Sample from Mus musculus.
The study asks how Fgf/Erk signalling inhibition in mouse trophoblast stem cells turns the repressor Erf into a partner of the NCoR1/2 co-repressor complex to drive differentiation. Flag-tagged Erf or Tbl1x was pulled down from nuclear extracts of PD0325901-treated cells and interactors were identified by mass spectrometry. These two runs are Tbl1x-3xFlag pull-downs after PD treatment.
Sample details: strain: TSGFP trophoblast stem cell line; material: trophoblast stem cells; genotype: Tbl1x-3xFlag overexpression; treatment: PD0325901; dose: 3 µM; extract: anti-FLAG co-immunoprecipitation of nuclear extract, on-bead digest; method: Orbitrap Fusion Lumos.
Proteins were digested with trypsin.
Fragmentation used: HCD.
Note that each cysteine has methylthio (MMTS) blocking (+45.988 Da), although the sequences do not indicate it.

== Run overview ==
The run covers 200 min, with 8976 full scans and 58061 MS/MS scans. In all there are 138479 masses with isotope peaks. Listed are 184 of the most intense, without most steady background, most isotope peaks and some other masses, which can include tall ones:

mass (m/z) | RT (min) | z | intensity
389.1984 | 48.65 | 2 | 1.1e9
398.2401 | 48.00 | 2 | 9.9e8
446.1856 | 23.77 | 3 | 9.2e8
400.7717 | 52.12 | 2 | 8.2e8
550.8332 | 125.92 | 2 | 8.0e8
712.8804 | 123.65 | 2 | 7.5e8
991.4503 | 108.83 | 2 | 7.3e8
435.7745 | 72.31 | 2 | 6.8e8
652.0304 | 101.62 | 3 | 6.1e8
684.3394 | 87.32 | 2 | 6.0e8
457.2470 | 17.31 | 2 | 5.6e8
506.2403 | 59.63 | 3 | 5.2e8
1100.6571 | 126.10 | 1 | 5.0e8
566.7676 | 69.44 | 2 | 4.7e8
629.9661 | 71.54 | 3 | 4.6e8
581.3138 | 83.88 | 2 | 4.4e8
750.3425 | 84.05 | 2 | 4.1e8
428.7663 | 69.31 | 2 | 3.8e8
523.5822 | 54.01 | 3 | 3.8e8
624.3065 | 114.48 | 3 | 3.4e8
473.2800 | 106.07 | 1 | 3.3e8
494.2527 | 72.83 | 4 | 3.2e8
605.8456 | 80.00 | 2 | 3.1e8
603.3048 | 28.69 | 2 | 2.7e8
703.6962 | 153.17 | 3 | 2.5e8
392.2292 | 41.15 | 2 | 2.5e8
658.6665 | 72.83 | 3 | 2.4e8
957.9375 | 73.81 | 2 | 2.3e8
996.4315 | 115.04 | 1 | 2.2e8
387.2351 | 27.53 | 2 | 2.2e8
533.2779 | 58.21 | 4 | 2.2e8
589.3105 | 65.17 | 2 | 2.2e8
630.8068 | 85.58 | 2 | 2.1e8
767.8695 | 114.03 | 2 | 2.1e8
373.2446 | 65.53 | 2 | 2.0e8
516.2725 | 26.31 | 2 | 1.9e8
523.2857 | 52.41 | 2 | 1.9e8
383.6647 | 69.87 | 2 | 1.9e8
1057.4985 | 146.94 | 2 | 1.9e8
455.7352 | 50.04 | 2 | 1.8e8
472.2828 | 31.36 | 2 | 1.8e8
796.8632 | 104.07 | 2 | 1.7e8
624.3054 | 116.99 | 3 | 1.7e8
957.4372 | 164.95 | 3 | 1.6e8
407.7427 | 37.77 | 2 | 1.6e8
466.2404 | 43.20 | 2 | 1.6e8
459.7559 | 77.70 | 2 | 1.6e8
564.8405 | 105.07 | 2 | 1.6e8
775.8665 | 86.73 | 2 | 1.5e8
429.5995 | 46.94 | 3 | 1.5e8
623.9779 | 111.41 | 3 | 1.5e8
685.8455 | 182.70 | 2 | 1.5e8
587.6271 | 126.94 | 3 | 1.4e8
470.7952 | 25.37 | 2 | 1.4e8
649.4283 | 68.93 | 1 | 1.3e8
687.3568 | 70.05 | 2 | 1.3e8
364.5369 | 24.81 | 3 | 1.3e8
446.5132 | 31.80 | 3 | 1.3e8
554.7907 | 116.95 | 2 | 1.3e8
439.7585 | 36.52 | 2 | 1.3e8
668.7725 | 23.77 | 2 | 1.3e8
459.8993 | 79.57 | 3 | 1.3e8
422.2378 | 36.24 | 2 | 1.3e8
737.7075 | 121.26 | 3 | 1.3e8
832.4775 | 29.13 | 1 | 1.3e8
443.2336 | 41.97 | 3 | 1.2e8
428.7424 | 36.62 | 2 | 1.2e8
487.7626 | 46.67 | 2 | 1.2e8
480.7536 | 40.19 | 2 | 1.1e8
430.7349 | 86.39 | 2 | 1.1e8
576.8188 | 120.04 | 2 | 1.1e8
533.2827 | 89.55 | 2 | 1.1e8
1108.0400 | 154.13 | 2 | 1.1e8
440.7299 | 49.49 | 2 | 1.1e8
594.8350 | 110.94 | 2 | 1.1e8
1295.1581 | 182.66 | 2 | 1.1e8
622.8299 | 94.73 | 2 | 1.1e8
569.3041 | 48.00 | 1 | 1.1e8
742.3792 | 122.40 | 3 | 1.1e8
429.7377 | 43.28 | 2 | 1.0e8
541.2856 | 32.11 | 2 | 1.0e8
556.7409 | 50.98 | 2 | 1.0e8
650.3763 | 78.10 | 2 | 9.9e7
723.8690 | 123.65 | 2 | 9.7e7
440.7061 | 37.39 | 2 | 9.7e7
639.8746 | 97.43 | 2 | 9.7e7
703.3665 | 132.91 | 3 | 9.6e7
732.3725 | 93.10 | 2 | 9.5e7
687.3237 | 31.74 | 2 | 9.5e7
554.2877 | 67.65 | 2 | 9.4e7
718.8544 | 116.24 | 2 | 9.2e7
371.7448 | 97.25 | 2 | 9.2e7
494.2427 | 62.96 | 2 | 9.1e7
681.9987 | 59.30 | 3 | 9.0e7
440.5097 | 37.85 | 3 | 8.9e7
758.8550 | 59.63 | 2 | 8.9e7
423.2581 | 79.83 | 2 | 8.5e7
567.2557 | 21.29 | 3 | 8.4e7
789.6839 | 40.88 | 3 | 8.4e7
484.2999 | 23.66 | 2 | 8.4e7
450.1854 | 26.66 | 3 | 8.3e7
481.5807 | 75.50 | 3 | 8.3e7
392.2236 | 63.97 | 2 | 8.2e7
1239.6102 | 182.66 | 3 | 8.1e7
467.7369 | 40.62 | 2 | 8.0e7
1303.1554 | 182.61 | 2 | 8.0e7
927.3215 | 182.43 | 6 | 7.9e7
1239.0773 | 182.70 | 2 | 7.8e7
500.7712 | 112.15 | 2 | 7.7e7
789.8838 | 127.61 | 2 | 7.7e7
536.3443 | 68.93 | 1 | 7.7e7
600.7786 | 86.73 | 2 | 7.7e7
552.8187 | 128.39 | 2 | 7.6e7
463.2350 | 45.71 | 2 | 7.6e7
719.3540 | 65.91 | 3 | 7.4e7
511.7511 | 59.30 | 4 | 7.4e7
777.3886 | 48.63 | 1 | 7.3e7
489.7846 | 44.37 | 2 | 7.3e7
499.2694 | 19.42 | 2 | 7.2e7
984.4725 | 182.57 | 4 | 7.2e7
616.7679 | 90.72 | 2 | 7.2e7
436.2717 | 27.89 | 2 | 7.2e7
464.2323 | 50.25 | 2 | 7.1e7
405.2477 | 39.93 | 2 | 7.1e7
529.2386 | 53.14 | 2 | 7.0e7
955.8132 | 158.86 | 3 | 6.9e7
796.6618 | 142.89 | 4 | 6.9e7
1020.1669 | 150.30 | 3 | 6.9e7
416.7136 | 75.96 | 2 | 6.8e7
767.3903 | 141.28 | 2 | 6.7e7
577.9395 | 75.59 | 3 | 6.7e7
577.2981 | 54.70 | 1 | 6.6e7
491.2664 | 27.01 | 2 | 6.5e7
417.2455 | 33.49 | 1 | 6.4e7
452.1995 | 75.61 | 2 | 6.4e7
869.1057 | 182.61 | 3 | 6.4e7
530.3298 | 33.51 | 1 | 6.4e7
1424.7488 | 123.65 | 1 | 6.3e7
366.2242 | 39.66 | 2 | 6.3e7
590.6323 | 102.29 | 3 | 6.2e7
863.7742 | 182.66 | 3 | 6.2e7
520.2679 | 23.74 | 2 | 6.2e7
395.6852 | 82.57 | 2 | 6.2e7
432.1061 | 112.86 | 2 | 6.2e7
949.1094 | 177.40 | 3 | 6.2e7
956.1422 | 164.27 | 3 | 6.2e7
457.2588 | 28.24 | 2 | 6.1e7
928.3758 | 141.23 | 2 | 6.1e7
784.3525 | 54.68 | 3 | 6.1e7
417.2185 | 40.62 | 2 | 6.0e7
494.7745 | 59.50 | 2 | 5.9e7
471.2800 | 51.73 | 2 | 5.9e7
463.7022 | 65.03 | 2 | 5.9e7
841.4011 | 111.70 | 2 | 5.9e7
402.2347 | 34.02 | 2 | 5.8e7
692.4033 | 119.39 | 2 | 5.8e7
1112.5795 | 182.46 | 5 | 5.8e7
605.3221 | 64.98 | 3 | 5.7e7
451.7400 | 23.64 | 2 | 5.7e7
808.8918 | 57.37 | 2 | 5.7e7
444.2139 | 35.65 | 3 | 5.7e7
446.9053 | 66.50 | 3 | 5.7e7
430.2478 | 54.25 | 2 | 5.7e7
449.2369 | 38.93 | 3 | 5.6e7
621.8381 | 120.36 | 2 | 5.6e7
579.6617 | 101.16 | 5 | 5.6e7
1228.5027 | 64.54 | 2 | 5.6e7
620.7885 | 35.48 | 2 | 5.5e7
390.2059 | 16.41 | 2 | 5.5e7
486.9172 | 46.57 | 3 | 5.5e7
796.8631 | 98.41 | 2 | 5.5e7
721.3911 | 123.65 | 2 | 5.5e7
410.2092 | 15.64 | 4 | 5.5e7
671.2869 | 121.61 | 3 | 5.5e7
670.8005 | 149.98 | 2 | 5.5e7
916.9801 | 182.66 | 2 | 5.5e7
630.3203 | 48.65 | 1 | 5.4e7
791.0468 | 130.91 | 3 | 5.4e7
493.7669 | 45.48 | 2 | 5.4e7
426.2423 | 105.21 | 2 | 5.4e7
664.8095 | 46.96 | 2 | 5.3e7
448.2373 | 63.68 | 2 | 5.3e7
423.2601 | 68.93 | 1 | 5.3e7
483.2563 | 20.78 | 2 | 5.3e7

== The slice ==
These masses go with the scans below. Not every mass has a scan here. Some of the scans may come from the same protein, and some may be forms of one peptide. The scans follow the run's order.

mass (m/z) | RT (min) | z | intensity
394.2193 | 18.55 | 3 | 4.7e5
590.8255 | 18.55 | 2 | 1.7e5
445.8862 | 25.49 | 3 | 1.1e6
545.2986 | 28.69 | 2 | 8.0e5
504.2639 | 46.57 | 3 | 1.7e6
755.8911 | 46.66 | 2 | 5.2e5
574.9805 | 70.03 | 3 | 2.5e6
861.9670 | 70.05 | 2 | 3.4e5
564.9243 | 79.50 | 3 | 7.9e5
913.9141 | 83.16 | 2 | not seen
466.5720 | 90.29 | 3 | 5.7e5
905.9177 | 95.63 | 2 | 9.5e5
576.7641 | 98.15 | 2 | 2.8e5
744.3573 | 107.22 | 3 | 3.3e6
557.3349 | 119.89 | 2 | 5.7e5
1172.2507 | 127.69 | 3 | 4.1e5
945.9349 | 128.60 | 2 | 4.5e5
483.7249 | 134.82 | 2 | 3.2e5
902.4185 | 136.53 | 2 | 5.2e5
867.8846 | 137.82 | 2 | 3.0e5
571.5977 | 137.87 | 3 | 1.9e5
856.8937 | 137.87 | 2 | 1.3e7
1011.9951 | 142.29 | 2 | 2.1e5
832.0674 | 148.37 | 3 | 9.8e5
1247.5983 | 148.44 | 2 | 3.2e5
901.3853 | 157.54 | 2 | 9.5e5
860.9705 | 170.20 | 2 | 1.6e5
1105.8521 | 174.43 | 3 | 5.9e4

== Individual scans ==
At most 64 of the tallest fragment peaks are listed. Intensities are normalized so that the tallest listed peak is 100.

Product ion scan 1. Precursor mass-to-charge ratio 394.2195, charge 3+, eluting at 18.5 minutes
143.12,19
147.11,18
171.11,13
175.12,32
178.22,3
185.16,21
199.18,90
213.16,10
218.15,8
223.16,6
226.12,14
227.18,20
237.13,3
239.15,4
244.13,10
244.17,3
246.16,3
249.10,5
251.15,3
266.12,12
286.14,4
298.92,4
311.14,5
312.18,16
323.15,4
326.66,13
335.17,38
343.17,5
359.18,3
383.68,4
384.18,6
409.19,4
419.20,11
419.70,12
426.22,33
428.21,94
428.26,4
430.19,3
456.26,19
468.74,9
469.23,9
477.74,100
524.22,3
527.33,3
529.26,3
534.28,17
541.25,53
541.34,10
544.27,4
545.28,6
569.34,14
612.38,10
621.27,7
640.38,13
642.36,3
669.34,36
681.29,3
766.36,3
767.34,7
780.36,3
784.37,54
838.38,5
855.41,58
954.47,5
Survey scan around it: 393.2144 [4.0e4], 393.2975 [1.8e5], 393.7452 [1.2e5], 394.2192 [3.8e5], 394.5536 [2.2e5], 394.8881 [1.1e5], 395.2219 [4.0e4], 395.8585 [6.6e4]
First choice: IIVADKDNHR [firm]
Labelled peaks: int VA-CO (143.12), int VA (171.11), y1 (175.12), int IV-CO (185.16), a2 (199.18), int IV (213.16), b2 (227.18), int DK (244.13), int VAD (286.14), y2 (312.18), y5-NH3++ (326.66), y5++ (335.17), y6-H2O++ (383.68), y6-NH3++ (384.18), y3-NH3 (409.19), y7-H2O++ (419.20), y7-NH3++ (419.70), y3 (426.22), y7++ (428.21), int ADKD (430.19), y8-H2O++ (468.74), y8-NH3++ (469.23), y8++ (477.74), y4-NH3 (524.22), y9++ (534.28), y4 (541.25), y5 (669.34), y6-H2O (766.36), y6-NH3 (767.34), y6 (784.37), y7-NH3 (838.38), y7 (855.41), y8 (954.47)

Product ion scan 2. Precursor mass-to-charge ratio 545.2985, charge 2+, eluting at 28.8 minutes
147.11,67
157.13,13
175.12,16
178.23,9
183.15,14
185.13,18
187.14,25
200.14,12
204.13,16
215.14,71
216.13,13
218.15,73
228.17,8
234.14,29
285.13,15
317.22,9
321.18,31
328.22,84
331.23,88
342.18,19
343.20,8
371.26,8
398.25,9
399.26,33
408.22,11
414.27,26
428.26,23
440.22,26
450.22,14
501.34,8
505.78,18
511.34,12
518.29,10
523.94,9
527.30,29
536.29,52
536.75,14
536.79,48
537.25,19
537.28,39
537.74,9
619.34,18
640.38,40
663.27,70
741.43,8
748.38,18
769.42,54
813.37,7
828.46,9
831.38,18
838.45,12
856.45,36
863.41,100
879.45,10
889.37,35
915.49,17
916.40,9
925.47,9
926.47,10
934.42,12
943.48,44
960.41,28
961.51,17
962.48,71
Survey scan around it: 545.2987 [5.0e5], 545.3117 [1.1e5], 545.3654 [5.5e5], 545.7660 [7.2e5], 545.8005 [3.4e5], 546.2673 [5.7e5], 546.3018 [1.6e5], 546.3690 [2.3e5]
First choice: RLQIEESSK [firm]
Labelled peaks: y1 (147.11), y2-H2O (216.13), y2 (234.14), y3 (321.18), b3 (398.25), y4 (450.22), b4 (511.34), p-H2O++ (536.29), p-NH3++ (536.79), b5 (640.38), a6 (741.43), b6 (769.42), a7 (828.46), b7-H2O (838.45), b7 (856.45), a8 (915.49), b8-H2O (925.47), b8-H2O M+1 (926.47), b8 (943.48)

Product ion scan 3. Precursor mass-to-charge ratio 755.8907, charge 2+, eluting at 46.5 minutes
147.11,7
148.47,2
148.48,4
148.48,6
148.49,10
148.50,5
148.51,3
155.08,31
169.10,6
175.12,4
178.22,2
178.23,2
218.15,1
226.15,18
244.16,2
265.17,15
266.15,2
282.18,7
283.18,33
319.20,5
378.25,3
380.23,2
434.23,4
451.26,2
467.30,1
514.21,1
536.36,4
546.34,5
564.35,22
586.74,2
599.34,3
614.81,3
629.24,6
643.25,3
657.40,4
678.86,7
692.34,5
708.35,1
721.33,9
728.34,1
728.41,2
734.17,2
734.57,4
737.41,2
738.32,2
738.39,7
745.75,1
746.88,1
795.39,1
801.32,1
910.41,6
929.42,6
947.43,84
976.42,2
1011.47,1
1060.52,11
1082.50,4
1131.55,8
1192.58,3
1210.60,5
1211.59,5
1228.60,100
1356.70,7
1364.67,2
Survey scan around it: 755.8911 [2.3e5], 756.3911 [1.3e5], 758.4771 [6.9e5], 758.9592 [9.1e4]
First choice: GPKPALPEGTEDTAK [firm]
Labelled peaks: y1 (147.11), b2 (155.08), int PA (169.10), y2 (218.15), int PK (226.15), b3-H2O (265.17), b3-NH3 (266.15), int PAL (282.18), b3 (283.18), y3 (319.20), b4 (380.23), y4 (434.23), b5 (451.26), int PEGTE (514.21), a6 (536.36), b6-H2O (546.34), b6 (564.35), y12++ (614.81), int PEGTED (629.24), y13++ (678.86), y7 (721.33), p-H2O++ (746.88), y9-H2O (929.42), y9 (947.43), y10 (1060.52), y11 (1131.55), b12 (1192.58), y12-H2O (1210.60), y12-H2O M+1 (1211.59), y12 (1228.60), y13 (1356.70), b14 (1364.67)

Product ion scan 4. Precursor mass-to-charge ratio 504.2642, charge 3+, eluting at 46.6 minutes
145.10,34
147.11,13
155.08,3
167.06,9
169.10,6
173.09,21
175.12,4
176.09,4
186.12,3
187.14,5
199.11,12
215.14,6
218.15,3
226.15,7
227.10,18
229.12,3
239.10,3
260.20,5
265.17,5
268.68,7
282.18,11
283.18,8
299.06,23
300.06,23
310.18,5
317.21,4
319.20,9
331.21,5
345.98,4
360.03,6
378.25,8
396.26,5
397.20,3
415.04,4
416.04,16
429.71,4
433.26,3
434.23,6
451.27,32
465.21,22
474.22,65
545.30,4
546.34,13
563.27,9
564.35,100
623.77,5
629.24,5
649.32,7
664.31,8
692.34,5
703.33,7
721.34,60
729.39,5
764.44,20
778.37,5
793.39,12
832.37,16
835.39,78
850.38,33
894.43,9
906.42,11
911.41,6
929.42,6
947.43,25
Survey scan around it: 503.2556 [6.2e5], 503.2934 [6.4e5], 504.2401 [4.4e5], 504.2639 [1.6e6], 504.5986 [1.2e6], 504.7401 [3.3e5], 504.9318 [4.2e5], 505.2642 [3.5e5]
The same neutral mass as scan 3, in a different charge state and at about the same time. Recurring here: that scan's b5, b6, y1, y2, y3, y4, y7 and y9.
First choice: GPKPALPEGTEDTAK [firm]
Labelled peaks: int TA-CO (145.10), y1 (147.11), b2 (155.08), int PA (169.10), int TA (173.09), int PE-CO (199.11), y2 (218.15), int PK (226.15), int PE (227.10), b3-H2O (265.17), int PAL (282.18), b3 (283.18), y3 (319.20), b7++ (331.21), b5-H2O (433.26), y4 (434.23), b5 (451.27), y9-H2O++ (465.21), y9++ (474.22), b6-H2O (546.34), y5 (563.27), b6 (564.35), int PEGTED (629.24), y6 (664.31), y7-H2O (703.33), y7 (721.34), y8-H2O (832.37), y8 (850.38), y9-H2O (929.42), y9 (947.43)

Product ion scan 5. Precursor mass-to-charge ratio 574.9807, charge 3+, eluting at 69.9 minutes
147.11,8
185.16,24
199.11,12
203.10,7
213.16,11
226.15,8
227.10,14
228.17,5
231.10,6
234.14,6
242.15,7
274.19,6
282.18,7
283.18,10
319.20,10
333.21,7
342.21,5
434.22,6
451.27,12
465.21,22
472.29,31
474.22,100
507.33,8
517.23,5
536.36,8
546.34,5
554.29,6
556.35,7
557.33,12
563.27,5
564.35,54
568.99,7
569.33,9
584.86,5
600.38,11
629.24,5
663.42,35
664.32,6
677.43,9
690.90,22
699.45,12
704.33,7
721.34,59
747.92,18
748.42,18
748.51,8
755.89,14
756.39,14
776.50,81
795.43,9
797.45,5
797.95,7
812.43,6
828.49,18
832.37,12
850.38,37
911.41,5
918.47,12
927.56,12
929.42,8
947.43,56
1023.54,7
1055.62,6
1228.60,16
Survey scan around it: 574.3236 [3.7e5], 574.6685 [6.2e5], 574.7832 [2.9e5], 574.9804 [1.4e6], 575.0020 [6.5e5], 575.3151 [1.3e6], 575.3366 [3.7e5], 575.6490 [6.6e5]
Relative to scan 4, the neutral mass is about 212.15 Da heavier. The peaks in common include that scan's y3, y4, y5, y6, y7, y8, y9 and y9++. Shifted by that mass: scan 4's b5 to 663.42 (b7 here), b6 to 776.50 (b8 here).
First choice: VLGPKPALPEGTEDTAK [firm]
Labelled peaks: y1 (147.11), a2 (185.16), int PE-CO (199.11), int TE-CO (203.10), b2 (213.16), int PK (226.15), int PE (227.10), int TE (231.10), int PAL (282.18), int GPK (283.18), y3 (319.20), y4 (434.22), y9-H2O++ (465.21), y9++ (474.22), int PKPAL (507.33), y5 (563.27), int PEGTED (629.24), b7 (663.42), y6 (664.32), y7 (721.34), a8 (748.51), y15++ (755.89), y15++ M+1 (756.39), b8 (776.50), y16++ (812.43), y8-H2O (832.37), y8 (850.38), y9-H2O (929.42), y9 (947.43), y12 (1228.60)

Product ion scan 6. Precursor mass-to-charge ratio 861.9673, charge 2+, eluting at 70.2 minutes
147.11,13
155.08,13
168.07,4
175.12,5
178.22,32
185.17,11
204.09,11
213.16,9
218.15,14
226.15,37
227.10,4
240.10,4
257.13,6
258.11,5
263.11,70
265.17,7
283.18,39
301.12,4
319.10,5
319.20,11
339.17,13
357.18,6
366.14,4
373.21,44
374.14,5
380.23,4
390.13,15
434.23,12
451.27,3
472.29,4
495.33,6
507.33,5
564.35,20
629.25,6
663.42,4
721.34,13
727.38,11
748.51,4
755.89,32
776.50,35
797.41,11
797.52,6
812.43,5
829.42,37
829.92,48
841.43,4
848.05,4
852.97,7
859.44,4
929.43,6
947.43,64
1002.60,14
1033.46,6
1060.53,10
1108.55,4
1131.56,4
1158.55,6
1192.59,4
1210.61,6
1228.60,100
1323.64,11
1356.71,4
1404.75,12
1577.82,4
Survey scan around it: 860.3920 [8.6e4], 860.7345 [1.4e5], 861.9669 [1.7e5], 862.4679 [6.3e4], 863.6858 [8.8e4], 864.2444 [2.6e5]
The same neutral mass as scan 5, at another charge and at about the same time. Shared peaks include scan 5's y1, y3, y4, y7, y9, y12, y15++ and y16++.
First choice: VLGPKPALPEGTEDTAK [firm]
Labelled peaks: y1 (147.11), int GP (155.08), a2 (185.17), b2 (213.16), y2 (218.15), int PK (226.15), int PE (227.10), int GPK (283.18), y3 (319.20), int GPKP (380.23), y4 (434.23), b5 (495.33), int PKPAL (507.33), int PEGTED (629.25), b7 (663.42), y7 (721.34), y14++ (727.38), a8 (748.51), y15++ (755.89), b8 (776.50), y16++ (812.43), p-H2O++ (852.97), y9-H2O (929.43), y9 (947.43), b10 (1002.60), y10 (1060.53), y11 (1131.56), y12-H2O (1210.61), y12 (1228.60), y13 (1356.71), b14 (1404.75)

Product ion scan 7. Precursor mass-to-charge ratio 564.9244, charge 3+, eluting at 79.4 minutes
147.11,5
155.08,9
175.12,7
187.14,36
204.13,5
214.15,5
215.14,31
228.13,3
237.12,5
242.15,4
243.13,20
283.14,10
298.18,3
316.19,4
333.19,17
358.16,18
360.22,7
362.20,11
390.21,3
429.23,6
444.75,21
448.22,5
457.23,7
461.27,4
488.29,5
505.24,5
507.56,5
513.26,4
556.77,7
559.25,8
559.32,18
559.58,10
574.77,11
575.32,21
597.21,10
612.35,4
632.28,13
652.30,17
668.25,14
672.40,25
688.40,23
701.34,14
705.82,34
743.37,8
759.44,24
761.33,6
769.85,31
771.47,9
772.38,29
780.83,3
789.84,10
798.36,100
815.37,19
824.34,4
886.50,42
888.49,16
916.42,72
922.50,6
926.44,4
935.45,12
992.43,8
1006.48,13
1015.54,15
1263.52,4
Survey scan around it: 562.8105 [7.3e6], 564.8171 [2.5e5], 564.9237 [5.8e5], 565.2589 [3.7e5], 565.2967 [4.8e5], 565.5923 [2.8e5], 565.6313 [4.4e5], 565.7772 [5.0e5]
First choice: PGQFDRPAGVACDASR [firm]
Labelled peaks: b2 (155.08), y1 (175.12), int AGV (228.13), b3 (283.14), y3 (333.19), y4 (448.22), b10++ (513.26), p-NH3+++ (559.25), p-NH3+++ M+1 (559.58), y11++ (574.77), y5 (597.21), y12++ (632.28), y6 (668.25), y13++ (705.82), y14-NH3++ (761.33), y14++ (769.85), y15-NH3++ (789.84), y15++ (798.36), y8 (824.34), b9 (926.44), y10 (992.43)

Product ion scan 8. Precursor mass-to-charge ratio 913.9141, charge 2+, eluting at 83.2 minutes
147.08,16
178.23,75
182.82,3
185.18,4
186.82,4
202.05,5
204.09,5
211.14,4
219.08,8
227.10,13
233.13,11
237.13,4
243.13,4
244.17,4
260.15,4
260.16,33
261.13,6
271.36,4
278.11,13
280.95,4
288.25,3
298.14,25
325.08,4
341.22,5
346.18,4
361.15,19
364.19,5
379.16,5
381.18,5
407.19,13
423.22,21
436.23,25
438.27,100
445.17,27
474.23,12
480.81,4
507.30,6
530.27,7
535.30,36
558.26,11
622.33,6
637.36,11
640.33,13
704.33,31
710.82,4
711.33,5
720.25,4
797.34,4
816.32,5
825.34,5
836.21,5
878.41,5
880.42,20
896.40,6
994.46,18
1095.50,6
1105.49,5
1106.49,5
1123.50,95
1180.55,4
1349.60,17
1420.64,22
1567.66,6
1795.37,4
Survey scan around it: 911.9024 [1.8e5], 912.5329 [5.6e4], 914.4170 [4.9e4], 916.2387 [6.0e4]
First choice: AQVHVSEEGGEPEAM(+15.99)LQ [firm]
Labelled peaks: y1 (147.08), int AM(+15.99) (219.08), int EP (227.10), int M(+15.99)L-CO (233.13), int VH (237.13), y2-NH3 (243.13), y2 (260.16), int M(+15.99)L (261.13), int PEA (298.14), y3 (407.19), b4 (436.23), int PEAM(+15.99) (445.17), a5 (507.30), b5 (535.30), int PEAM(+15.99)L (558.26), b6 (622.33), y6-CH4SO (640.33), y6 (704.33), b14++ (710.82), b14++ M+1 (711.33), b8 (880.42), b10 (994.46), a11 (1095.50), b11-H2O (1105.49), b11-H2O M+1 (1106.49), b11 (1123.50), b13 (1349.60), b14 (1420.64), b15 (1567.66)

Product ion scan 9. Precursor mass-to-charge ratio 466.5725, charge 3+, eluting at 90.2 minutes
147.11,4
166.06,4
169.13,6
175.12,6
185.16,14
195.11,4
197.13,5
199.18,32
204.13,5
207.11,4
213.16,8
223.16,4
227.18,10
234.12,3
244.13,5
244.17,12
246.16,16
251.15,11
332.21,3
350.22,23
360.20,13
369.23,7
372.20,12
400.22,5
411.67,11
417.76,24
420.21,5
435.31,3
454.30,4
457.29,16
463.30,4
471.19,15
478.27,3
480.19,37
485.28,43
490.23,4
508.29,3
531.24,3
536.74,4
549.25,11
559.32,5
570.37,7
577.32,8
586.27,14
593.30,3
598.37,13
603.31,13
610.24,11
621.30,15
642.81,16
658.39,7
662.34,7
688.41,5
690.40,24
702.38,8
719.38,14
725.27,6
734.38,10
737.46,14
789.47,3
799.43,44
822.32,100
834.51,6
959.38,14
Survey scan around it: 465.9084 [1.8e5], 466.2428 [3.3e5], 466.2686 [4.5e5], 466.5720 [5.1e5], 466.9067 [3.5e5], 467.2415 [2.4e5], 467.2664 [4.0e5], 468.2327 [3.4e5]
First choice: LLVIHPDCQSAR [firm]
Labelled peaks: y1 (175.12), a2 (199.18), b2 (227.18), y2 (246.16), int VIH (350.22), y7++ (411.67), int LVIH (463.30), y8-H2O++ (471.19), y8++ (480.19), y9++ (536.74), y10++ (586.27), y5 (610.24), y11++ (642.81), y6 (725.27), y7 (822.32), y8 (959.38)
Further peaks fit a co-eluting peptide: RTFSELIESEGK, charge 3, m/z 465.91; its peaks: y1 (147.11), y2 (204.13), y4 (420.21), y5 (549.25), b5 (621.30), y6 (662.34), b6 (734.38)

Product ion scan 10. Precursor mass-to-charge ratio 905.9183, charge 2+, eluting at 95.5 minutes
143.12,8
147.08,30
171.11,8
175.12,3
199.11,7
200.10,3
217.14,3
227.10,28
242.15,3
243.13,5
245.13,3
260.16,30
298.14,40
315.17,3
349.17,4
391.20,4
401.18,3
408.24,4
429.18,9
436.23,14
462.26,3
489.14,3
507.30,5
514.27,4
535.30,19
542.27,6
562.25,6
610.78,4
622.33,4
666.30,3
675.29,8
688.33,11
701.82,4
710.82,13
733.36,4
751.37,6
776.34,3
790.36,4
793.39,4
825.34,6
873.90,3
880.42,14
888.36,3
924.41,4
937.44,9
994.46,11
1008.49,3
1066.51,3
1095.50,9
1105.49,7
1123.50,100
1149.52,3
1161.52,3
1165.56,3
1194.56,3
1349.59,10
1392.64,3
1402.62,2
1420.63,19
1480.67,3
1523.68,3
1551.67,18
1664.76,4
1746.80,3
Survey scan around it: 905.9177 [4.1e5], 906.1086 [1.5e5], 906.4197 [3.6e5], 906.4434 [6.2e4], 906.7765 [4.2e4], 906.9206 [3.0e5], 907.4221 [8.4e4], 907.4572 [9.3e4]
Against scan 8, this peptide measures about 15.99 Da lighter. Shared peaks include that scan's b8, b10, b11, b13, b14, b14++, y1 and y2. Moved by the same mass: that scan's b15 to 1551.67, y3 to 391.20, y6 to 688.33.
First choice: AQVHVSEEGGEPEAMLQ [firm]
Labelled peaks: y1 (147.08), int EP-CO (199.11), b2 (200.10), int ML-CO (217.14), int EP (227.10), y2-H2O (242.15), y2-NH3 (243.13), int ML (245.13), y2 (260.16), int PEA (298.14), y3 (391.20), a4 (408.24), int PEAM (429.18), b4 (436.23), a5 (507.30), b5 (535.30), int PEAML (542.27), b11++ (562.25), b12++ (610.78), b6 (622.33), b13-H2O++ (666.30), y6 (688.33), b14-H2O++ (701.82), b14++ (710.82), b7-H2O (733.36), b7 (751.37), b15++ (776.34), b8 (880.42), b9 (937.44), b10 (994.46), a11 (1095.50), b11-H2O (1105.49), b11 (1123.50), b13 (1349.59), a14 (1392.64), b14-H2O (1402.62), b14 (1420.63), a15 (1523.68), b15 (1551.67), b16 (1664.76)

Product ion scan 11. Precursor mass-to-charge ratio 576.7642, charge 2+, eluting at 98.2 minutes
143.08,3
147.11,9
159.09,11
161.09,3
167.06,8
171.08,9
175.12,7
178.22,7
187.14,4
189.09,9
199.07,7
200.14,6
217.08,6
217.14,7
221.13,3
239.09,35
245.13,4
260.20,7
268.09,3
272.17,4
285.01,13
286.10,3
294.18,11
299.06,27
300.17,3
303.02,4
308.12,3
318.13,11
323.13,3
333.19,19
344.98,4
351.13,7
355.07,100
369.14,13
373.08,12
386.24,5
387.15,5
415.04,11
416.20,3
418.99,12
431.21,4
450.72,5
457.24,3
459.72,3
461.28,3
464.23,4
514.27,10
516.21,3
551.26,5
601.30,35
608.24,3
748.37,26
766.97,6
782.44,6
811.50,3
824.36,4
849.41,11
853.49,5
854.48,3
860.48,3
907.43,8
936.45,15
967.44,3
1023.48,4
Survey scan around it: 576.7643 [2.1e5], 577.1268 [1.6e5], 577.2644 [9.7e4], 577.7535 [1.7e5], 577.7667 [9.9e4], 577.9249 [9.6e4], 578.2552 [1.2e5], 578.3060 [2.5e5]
First choice: ESSTFSGYFK [firm]
Labelled peaks: y1 (147.11), a2 (189.09), b2-H2O (199.07), b2 (217.08), b3-H2O (286.10), y2 (294.18), int SGY (308.12), b4-H2O (387.15), y7-H2O++ (416.20), y3 (457.24), y8-H2O++ (459.72), y4 (514.27), y5 (601.30), y6 (748.37), y7 (849.41), y8 (936.45), y9 (1023.48)

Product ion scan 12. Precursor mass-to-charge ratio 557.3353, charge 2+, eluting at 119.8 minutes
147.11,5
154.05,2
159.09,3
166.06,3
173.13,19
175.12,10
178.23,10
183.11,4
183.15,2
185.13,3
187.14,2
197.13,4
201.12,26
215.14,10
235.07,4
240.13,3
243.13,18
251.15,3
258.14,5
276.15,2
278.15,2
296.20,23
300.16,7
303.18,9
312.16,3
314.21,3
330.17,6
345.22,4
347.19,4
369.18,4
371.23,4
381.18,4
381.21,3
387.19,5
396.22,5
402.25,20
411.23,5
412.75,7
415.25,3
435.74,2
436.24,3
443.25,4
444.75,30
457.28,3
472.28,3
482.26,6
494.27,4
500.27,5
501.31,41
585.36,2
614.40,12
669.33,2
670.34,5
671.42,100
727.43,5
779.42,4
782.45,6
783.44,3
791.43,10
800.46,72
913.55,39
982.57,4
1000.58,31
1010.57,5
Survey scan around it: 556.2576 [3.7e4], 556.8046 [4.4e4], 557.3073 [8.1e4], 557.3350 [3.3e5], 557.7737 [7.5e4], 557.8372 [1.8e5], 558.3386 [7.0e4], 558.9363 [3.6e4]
First choice: LSLEGIVVQR [firm]
Labelled peaks: a2 (173.13), y1 (175.12), b2-H2O (183.11), b2 (201.12), int LE-CO (215.14), int LE (243.13), b3-H2O (296.20), int LEG (300.16), y2 (303.18), int SLE-H2O (312.16), b3 (314.21), int SLE (330.17), int SLEG (387.19), y3 (402.25), a4 (415.25), b4 (443.25), y8++ (457.28), a5 (472.28), b5-H2O (482.26), b5 (500.27), y4 (501.31), y5 (614.40), y6 (671.42), y7-H2O (782.45), y7-NH3 (783.44), y7 (800.46), y8 (913.55), y9-H2O (982.57), y9 (1000.58)

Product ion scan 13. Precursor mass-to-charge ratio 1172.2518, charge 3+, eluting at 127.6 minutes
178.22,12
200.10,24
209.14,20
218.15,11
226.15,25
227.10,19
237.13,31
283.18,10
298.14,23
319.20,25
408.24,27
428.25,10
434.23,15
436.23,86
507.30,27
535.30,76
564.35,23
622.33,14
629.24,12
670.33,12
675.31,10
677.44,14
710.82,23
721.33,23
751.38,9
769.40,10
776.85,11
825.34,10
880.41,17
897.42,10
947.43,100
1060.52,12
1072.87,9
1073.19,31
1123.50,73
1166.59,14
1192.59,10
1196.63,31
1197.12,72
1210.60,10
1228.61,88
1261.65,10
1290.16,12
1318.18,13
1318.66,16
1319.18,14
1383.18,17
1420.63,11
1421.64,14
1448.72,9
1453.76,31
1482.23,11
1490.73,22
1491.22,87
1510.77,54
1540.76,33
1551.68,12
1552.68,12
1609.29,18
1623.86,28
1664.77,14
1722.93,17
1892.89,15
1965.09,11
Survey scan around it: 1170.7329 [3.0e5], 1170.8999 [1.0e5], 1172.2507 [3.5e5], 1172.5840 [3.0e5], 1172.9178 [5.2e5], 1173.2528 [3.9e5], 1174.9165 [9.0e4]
Relative to scan 10, this peptide measures about 1703.91 Da heavier. The peaks in common include scan 10's b6, b7, b8, b11, b14, b14++, b15 and b16.
First choice: AQVHVSEEGGEPEAMLQVLGPKPALPEGTEDTAK [firm]
Labelled peaks: b2 (200.10), int VH-CO (209.14), y2 (218.15), int PK (226.15), int EP (227.10), int VH (237.13), int GPK (283.18), int PEA (298.14), y3 (319.20), a4 (408.24), y4 (434.23), b4 (436.23), a5 (507.30), b5 (535.30), b6 (622.33), int PEGTED (629.24), int PEAMLQ (670.33), b13++ (675.31), b14++ (710.82), y7 (721.33), b7 (751.38), b8 (880.41), y9 (947.43), y10 (1060.52), b11 (1123.50), p-NH3+++ (1166.59), b23++ (1192.59), y23++ (1196.63), y23++ M+1 (1197.12), y12-H2O (1210.60), y12 (1228.61), y26++ (1318.18), b14 (1420.63), b14 M+1 (1421.64), y14 (1453.76), y29-NH3++ (1482.23), y29++ (1490.73), y15 (1510.77), b15 (1551.68), b15 M+1 (1552.68), y16 (1623.86), b16 (1664.77), y17 (1722.93)

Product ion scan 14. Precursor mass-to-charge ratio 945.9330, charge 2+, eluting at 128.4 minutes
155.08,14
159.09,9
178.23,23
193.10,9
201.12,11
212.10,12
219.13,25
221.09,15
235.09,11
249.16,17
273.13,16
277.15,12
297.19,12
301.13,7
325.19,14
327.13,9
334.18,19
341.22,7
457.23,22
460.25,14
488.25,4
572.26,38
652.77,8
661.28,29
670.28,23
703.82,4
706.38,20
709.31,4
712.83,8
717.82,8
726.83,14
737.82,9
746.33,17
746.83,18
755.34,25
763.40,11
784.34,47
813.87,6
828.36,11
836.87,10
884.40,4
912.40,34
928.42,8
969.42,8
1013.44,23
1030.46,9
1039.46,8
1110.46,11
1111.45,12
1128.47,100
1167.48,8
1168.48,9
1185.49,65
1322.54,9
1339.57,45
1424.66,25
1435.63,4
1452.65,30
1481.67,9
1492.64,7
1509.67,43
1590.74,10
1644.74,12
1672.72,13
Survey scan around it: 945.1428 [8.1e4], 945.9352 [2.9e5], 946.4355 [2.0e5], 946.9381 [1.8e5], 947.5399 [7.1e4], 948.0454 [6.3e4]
First choice: NWRDPDQTDGPGLGYLS [firm]
Labelled peaks: int GP (155.08), imm(W) (159.09), int GY-CO (193.10), y2-H2O (201.12), int GPG (212.10), y2 (219.13), int GY (221.09), int YL-CO (249.16), a2 (273.13), int YL (277.15), b2 (301.13), int GPGL (325.19), int DGPG (327.13), int LGY (334.18), b3 (457.23), int PGLGY (488.25), b4 (572.26), b12-H2O++ (661.28), b12++ (670.28), y7 (706.38), b13-H2O++ (717.82), b13++ (726.83), b14-H2O++ (746.33), b14-NH3++ (746.83), b14++ (755.34), y8 (763.40), b6 (784.34), b15-NH3++ (828.36), b15++ (836.87), b16-H2O++ (884.40), b7 (912.40), b8 (1013.44), b9-H2O (1110.46), b9-NH3 (1111.45), b9 (1128.47), b10-H2O (1167.48), b10-H2O M+1 (1168.48), b10 (1185.49), b12-NH3 (1322.54), b12 (1339.57), a13 (1424.66), b13-NH3 (1435.63), b13 (1452.65), a14 (1481.67), b14-NH3 (1492.64), b14 (1509.67), y15 (1590.74)

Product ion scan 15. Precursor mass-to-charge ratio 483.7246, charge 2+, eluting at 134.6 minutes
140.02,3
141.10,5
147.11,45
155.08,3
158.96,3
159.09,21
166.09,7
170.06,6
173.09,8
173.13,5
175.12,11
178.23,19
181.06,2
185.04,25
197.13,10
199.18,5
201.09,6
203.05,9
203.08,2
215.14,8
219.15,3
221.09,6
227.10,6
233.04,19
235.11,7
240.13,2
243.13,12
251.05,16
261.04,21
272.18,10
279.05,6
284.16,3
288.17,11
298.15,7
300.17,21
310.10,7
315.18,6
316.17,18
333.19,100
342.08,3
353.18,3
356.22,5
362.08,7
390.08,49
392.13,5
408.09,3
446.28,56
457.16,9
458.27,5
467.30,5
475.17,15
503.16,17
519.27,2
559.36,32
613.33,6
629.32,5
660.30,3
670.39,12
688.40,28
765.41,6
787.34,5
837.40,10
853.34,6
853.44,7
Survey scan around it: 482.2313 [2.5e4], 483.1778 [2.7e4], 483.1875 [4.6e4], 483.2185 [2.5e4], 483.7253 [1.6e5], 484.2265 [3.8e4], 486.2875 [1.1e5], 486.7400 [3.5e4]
First choice: ECELLWK [firm]
Labelled peaks: y1 (147.11), imm(W) (159.09), int EL-CO (215.14), int EL (243.13), a2 (251.05), b2-H2O (261.04), int LW-CO (272.18), b2 (279.05), int LW (300.17), y2-H2O (315.18), y2-NH3 (316.17), y2 (333.19), int ELL (356.22), b3-H2O (390.08), int CEL (392.13), b3 (408.09), y3 (446.28), b4-H2O (503.16), y4 (559.36), y5-H2O (670.39), y5 (688.40), y6 (837.40)

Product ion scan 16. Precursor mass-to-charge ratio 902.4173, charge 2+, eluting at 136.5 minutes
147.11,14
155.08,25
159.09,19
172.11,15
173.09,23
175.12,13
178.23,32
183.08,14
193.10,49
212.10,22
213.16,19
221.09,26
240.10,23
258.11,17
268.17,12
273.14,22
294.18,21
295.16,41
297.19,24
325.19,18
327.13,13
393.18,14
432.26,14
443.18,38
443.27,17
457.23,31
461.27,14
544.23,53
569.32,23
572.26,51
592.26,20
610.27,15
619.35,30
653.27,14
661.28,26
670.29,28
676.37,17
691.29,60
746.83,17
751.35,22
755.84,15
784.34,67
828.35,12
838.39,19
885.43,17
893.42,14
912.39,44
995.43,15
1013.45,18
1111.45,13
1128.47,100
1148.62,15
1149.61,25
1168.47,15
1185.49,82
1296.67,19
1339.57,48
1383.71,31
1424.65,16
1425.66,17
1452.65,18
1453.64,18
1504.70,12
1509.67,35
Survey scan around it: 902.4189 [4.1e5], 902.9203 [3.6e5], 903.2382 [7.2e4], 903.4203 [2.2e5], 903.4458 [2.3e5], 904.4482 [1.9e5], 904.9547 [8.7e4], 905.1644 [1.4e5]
Compared with scan 14, the neutral mass is about 87.03 Da lighter. The peaks in common include that scan's b7, b8, b9, b10, b12, b12++, b13 and b14. Shifted by that mass: that scan's y7 to 619.35 (y6 here), y8 to 676.37 (y7 here).
First choice: NWRDPDQTDGPGLGYL [firm]
Labelled peaks: int GP (155.08), imm(W) (159.09), int GY-CO (193.10), int GPG (212.10), int GY (221.09), int PGL (268.17), a2 (273.14), y2 (295.16), int GPGL (325.19), int DGPG (327.13), b3 (457.23), b4 (572.26), y6 (619.35), b12-H2O++ (661.28), b12++ (670.29), y7 (676.37), b14-NH3++ (746.83), b6 (784.34), b15-NH3++ (828.35), p-H2O++ (893.42), b7 (912.39), b8-H2O (995.43), b8 (1013.45), b9-NH3 (1111.45), b9 (1128.47), b10-NH3 (1168.47), b10 (1185.49), b12 (1339.57), a13 (1424.65), a13 M+1 (1425.66), b13 (1452.65), b13 M+1 (1453.64), b14 (1509.67)

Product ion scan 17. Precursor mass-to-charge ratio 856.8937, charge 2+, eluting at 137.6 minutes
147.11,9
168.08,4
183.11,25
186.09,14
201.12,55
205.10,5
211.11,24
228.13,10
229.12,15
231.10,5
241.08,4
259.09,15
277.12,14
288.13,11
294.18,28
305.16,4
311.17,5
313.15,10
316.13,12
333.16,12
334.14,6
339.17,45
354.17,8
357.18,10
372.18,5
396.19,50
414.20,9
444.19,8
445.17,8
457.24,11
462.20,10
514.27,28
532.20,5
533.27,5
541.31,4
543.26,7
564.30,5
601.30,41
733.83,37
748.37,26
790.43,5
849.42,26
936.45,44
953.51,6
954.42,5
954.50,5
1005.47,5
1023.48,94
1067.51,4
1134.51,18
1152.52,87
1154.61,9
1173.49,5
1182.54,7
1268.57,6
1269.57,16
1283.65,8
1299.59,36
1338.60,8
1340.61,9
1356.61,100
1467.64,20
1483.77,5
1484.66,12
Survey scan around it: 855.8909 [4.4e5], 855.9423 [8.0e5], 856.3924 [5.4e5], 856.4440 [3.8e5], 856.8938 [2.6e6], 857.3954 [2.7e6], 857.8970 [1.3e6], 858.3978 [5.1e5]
Relative to scan 11, the neutral mass is about 560.26 Da heavier. The peaks in common include that scan's y2, y3, y4, y5, y6, y7, y8 and y9.
First choice: EVQGFESSTFSGYFK [firm]
Labelled peaks: y1 (147.11), int QG (186.09), a2 (201.12), int GF (205.10), b2-H2O (211.11), int VQ (228.13), b2 (229.12), int FE (277.12), y2 (294.18), int GFE-H2O (316.13), int QGF (333.16), int GFE (334.14), b3-H2O (339.17), b3 (357.18), b4-H2O (396.19), b4 (414.20), y3 (457.24), int QGFE (462.20), y4 (514.27), b5-H2O (543.26), y5 (601.30), y13-H2O++ (733.83), y6 (748.37), y7 (849.42), y8 (936.45), y9-H2O (1005.47), y9 (1023.48), y10-H2O (1134.51), y10 (1152.52), y11 (1299.59), y12-H2O (1338.60), y12 (1356.61), y13-NH3 (1467.64), y13 (1484.66)

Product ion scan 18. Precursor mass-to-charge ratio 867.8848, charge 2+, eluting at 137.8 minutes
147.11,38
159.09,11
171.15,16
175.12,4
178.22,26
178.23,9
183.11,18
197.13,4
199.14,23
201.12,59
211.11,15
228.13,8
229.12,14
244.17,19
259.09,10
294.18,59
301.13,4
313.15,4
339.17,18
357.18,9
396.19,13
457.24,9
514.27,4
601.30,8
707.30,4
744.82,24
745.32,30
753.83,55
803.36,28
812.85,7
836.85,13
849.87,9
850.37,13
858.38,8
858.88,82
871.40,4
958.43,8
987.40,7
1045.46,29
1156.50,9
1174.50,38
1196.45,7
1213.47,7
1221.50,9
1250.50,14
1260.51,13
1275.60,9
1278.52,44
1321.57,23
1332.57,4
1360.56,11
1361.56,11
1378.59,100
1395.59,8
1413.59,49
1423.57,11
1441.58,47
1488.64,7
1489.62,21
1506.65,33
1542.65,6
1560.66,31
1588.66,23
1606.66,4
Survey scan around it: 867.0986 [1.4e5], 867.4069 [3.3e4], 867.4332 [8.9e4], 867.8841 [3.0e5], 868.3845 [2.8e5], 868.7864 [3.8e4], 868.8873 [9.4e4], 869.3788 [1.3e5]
First choice: unknown

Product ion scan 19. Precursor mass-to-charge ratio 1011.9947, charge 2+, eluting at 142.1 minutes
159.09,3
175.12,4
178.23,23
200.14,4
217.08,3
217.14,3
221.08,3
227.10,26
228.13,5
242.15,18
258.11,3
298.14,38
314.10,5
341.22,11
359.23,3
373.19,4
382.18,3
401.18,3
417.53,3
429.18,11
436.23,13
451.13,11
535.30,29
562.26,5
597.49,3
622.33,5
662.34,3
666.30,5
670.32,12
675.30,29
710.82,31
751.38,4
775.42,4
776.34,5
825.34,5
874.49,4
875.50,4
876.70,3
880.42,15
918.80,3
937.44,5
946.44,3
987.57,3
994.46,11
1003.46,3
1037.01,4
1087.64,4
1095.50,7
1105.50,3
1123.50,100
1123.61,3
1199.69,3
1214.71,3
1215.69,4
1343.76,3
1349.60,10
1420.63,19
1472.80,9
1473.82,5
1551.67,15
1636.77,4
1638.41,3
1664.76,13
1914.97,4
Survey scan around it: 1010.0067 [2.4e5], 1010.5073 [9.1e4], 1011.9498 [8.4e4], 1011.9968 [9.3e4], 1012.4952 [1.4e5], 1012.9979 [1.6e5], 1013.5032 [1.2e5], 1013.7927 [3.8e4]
Against scan 10, this peptide measures about 212.15 Da heavier. The peaks in common include scan 10's b11, b11++, b13, b14, b14++, b15, b15++ and b16. Shifted by that mass: scan 10's y1 to 359.23 (y3 here).
First choice: AQVHVSEEGGEPEAMLQVL [firm]
Labelled peaks: int QV-CO (200.14), int SE (217.08), int EP (227.10), int QV (228.13), int LQ (242.15), int PEA (298.14), y3-H2O (341.22), y3 (359.23), int MLQ (373.19), int PEAM (429.18), b4 (436.23), b5 (535.30), b11++ (562.26), b6 (622.33), b13-H2O++ (666.30), int PEAMLQ (670.32), b13++ (675.30), b14++ (710.82), b7 (751.38), b15++ (776.34), b8 (880.42), b9 (937.44), b18++ (946.44), b10 (994.46), a11 (1095.50), b11-H2O (1105.50), b11 (1123.50), b13 (1349.60), b14 (1420.63), b15 (1551.67), a16 (1636.77), b16 (1664.76)

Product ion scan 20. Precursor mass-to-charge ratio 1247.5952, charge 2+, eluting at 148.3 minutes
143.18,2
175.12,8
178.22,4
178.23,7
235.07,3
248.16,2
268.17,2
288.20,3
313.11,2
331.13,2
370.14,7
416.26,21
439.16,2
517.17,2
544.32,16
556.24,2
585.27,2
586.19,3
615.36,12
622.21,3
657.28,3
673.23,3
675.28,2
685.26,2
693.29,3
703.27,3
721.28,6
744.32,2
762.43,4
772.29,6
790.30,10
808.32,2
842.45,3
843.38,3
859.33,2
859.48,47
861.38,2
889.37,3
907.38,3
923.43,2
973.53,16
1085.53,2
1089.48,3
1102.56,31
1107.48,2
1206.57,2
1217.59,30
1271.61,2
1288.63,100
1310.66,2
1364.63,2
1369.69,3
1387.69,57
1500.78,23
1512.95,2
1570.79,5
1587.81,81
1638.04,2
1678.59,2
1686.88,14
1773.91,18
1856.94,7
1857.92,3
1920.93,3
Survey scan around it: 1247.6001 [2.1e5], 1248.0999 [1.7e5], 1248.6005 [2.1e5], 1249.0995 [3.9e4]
First choice: VSN(+0.98)GAGSM(+15.99)SVSLVADENPFAQGALR [good]
Labelled peaks: y1 (175.12), int SM(+15.99) (235.07), y2 (288.20), int SN(+0.98)GA (331.13), y4 (416.26), y5 (544.32), b7-H2O (556.24), y6 (615.36), b8-CH4SO (657.28), a8 (693.29), b8-H2O (703.27), b8 (721.28), b9-CH4SO (744.32), y7 (762.43), b9-H2O (790.30), b9 (808.32), y8-NH3 (842.45), b10-CH4SO (843.38), y8 (859.48), b10-H2O (889.37), b10 (907.38), y9 (973.53), y10-NH3 (1085.53), b12-H2O (1089.48), y10 (1102.56), b13 (1206.57), y11 (1217.59), y12-NH3 (1271.61), y12 (1288.63), y13-H2O (1369.69), y13 (1387.69), y14 (1500.78), y15-NH3 (1570.79), y15 (1587.81), y16 (1686.88), y17 (1773.91), y18-CH4SO (1856.94), y18 (1920.93)

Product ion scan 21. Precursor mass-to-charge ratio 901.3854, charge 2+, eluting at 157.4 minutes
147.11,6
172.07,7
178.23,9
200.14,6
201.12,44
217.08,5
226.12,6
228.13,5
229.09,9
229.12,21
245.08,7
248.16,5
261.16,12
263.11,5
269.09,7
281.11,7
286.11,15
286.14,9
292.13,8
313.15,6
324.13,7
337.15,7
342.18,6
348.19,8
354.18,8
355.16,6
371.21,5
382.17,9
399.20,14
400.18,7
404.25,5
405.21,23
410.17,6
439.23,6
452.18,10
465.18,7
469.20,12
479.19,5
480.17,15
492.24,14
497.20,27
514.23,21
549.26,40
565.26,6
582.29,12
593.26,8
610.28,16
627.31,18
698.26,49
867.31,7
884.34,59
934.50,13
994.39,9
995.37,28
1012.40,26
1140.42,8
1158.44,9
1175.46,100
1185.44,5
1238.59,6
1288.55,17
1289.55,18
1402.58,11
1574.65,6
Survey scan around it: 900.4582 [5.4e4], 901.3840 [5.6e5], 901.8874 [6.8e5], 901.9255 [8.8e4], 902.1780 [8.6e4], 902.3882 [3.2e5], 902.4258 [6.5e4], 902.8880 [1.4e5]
First choice: DLGNNIYQWCGSGSNK [firm]
Labelled peaks: y1 (147.11), int GN (172.07), int NI-CO (200.14), a2 (201.12), int NI (228.13), int NN (229.09), b2 (229.12), y2 (261.16), int GNN (286.11), b3 (286.14), int YQ (292.13), int NNI (342.18), y3 (348.19), b4-H2O (382.17), int LGNN (399.20), b4 (400.18), y4 (405.21), y5 (492.24), b5-NH3 (497.20), b5 (514.23), y6 (549.26), b6-NH3 (610.28), b6 (627.31), y7 (698.26), y8-NH3 (867.31), y8 (884.34), y9-H2O (994.39), y9-NH3 (995.37), y9 (1012.40), y10-NH3 (1158.44), y10 (1175.46), y11 (1288.55), y11 M+1 (1289.55), y12 (1402.58)

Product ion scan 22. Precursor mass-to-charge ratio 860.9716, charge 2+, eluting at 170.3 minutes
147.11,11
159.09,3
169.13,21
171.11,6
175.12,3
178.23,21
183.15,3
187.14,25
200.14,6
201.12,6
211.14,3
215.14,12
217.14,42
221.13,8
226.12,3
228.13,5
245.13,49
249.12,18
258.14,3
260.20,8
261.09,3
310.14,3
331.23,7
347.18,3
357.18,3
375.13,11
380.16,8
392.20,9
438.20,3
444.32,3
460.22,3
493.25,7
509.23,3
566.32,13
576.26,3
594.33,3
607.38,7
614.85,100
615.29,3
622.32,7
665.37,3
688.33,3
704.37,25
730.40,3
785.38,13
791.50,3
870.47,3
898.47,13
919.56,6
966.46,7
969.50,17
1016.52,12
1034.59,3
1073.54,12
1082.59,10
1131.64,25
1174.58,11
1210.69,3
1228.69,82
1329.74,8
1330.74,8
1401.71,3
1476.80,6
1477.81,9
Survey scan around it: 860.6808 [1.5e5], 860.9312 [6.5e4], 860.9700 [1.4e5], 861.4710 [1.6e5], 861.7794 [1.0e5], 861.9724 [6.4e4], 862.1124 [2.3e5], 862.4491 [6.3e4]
First choice: IMFTPPDQALYLALK [firm]
Labelled peaks: y1 (147.11), a2 (217.14), int FT-CO (221.13), b2 (245.13), int FT (249.12), y2 (260.20), int PPD (310.14), y3 (331.23), int MFT (380.16), b3 (392.20), int PPDQ (438.20), y4 (444.32), b4 (493.25), int PPDQA (509.23), y10++ (566.32), y5 (607.38), y11++ (614.85), int PPDQAL (622.32), y12++ (665.37), y7 (791.50), y8 (919.56), y9 (1034.59), y10 (1131.64), y11-H2O (1210.69), y11 (1228.69), y12 (1329.74), y12 M+1 (1330.74), y13 (1476.80), y13 M+1 (1477.81)
Further peaks fit a co-eluting peptide: MENILSGNPLLNLTGPSQPQANFK, charge 3, m/z 861.78; its peaks: b2 (261.09), b3 (375.13), b6 (688.33), y6 (704.37), y9 (1016.52), y10 (1073.54), y11 (1174.58), y13 (1401.71)

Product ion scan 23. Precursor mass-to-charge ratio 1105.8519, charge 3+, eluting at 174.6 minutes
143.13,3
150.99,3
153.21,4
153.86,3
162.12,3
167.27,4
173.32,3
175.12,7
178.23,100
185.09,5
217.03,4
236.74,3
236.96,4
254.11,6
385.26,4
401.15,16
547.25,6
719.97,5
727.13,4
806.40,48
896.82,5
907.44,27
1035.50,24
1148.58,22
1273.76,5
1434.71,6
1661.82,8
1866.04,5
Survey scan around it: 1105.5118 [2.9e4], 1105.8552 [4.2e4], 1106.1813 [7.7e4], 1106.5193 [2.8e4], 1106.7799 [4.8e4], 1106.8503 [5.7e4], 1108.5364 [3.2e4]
First choice: no reliable match

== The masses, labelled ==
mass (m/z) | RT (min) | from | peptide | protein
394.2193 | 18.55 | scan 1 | IIVADKDNHR | Trim71
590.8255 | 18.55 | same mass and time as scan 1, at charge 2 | IIVADKDNHR | Trim71
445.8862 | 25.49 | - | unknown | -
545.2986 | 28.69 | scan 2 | RLQIEESSK | Gtf2f2
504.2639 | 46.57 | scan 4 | GPKPALPEGTEDTAK | Gsn
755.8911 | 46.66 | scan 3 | GPKPALPEGTEDTAK | Gsn
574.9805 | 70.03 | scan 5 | VLGPKPALPEGTEDTAK | Gsn
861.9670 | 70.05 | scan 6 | VLGPKPALPEGTEDTAK | Gsn
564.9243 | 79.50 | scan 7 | PGQFDRPAGVACDASR | Trim71
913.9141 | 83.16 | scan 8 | AQVHVSEEGGEPEAM(+15.99)LQ | Gsn
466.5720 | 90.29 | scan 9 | LLVIHPDCQSAR | Trim71
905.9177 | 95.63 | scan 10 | AQVHVSEEGGEPEAMLQ | Gsn
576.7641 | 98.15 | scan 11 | ESSTFSGYFK | Gsn
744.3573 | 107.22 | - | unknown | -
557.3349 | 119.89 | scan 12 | LSLEGIVVQR | Gtf2f2
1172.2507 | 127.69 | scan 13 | AQVHVSEEGGEPEAMLQVLGPKPALPEGTEDTAK | Gsn
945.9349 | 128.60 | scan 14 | NWRDPDQTDGPGLGYLS | Gsn
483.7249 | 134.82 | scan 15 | ECELLWK | Trim71
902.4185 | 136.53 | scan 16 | NWRDPDQTDGPGLGYL | Gsn
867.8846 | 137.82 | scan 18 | unknown | -
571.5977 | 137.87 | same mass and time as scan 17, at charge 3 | EVQGFESSTFSGYFK | Gsn
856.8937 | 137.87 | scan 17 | EVQGFESSTFSGYFK | Gsn
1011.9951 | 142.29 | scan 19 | AQVHVSEEGGEPEAMLQVL | Gsn
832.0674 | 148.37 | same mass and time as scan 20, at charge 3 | VSN(+0.98)GAGSM(+15.99)SVSLVADENPFAQGALR | Gsn
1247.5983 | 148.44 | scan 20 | VSN(+0.98)GAGSM(+15.99)SVSLVADENPFAQGALR | Gsn
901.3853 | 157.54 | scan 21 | DLGNNIYQWCGSGSNK | Gsn
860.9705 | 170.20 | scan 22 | IMFTPPDQALYLALK | Trim71
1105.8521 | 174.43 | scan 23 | unknown | -

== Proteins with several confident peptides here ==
- Scans 1, 7, 9, 15 and 22: 5 peptides of E3 ubiquitin-protein ligase TRIM71 (Trim71, Q1PSW8). These scans cover residues 366-372, 446-460, 637-652, 654-663 and 758-769 of its 855 residues.
- Scans 2 and 12: 2 peptides of General transcription factor IIF subunit 2 (Gtf2f2, Q8R0A0). These scans cover residues 104-113 and 129-137 of its 249 residues.
- Scans 3, 4, 5, 6, 8, 10, 11, 13, 14, 16, 17, 19, 20 and 21: 11 peptides of Gelsolin (Gsn, P13020). These scans cover residues 146-160, 217-232, 254-287, 301-325 and 393-409 of its 780 residues.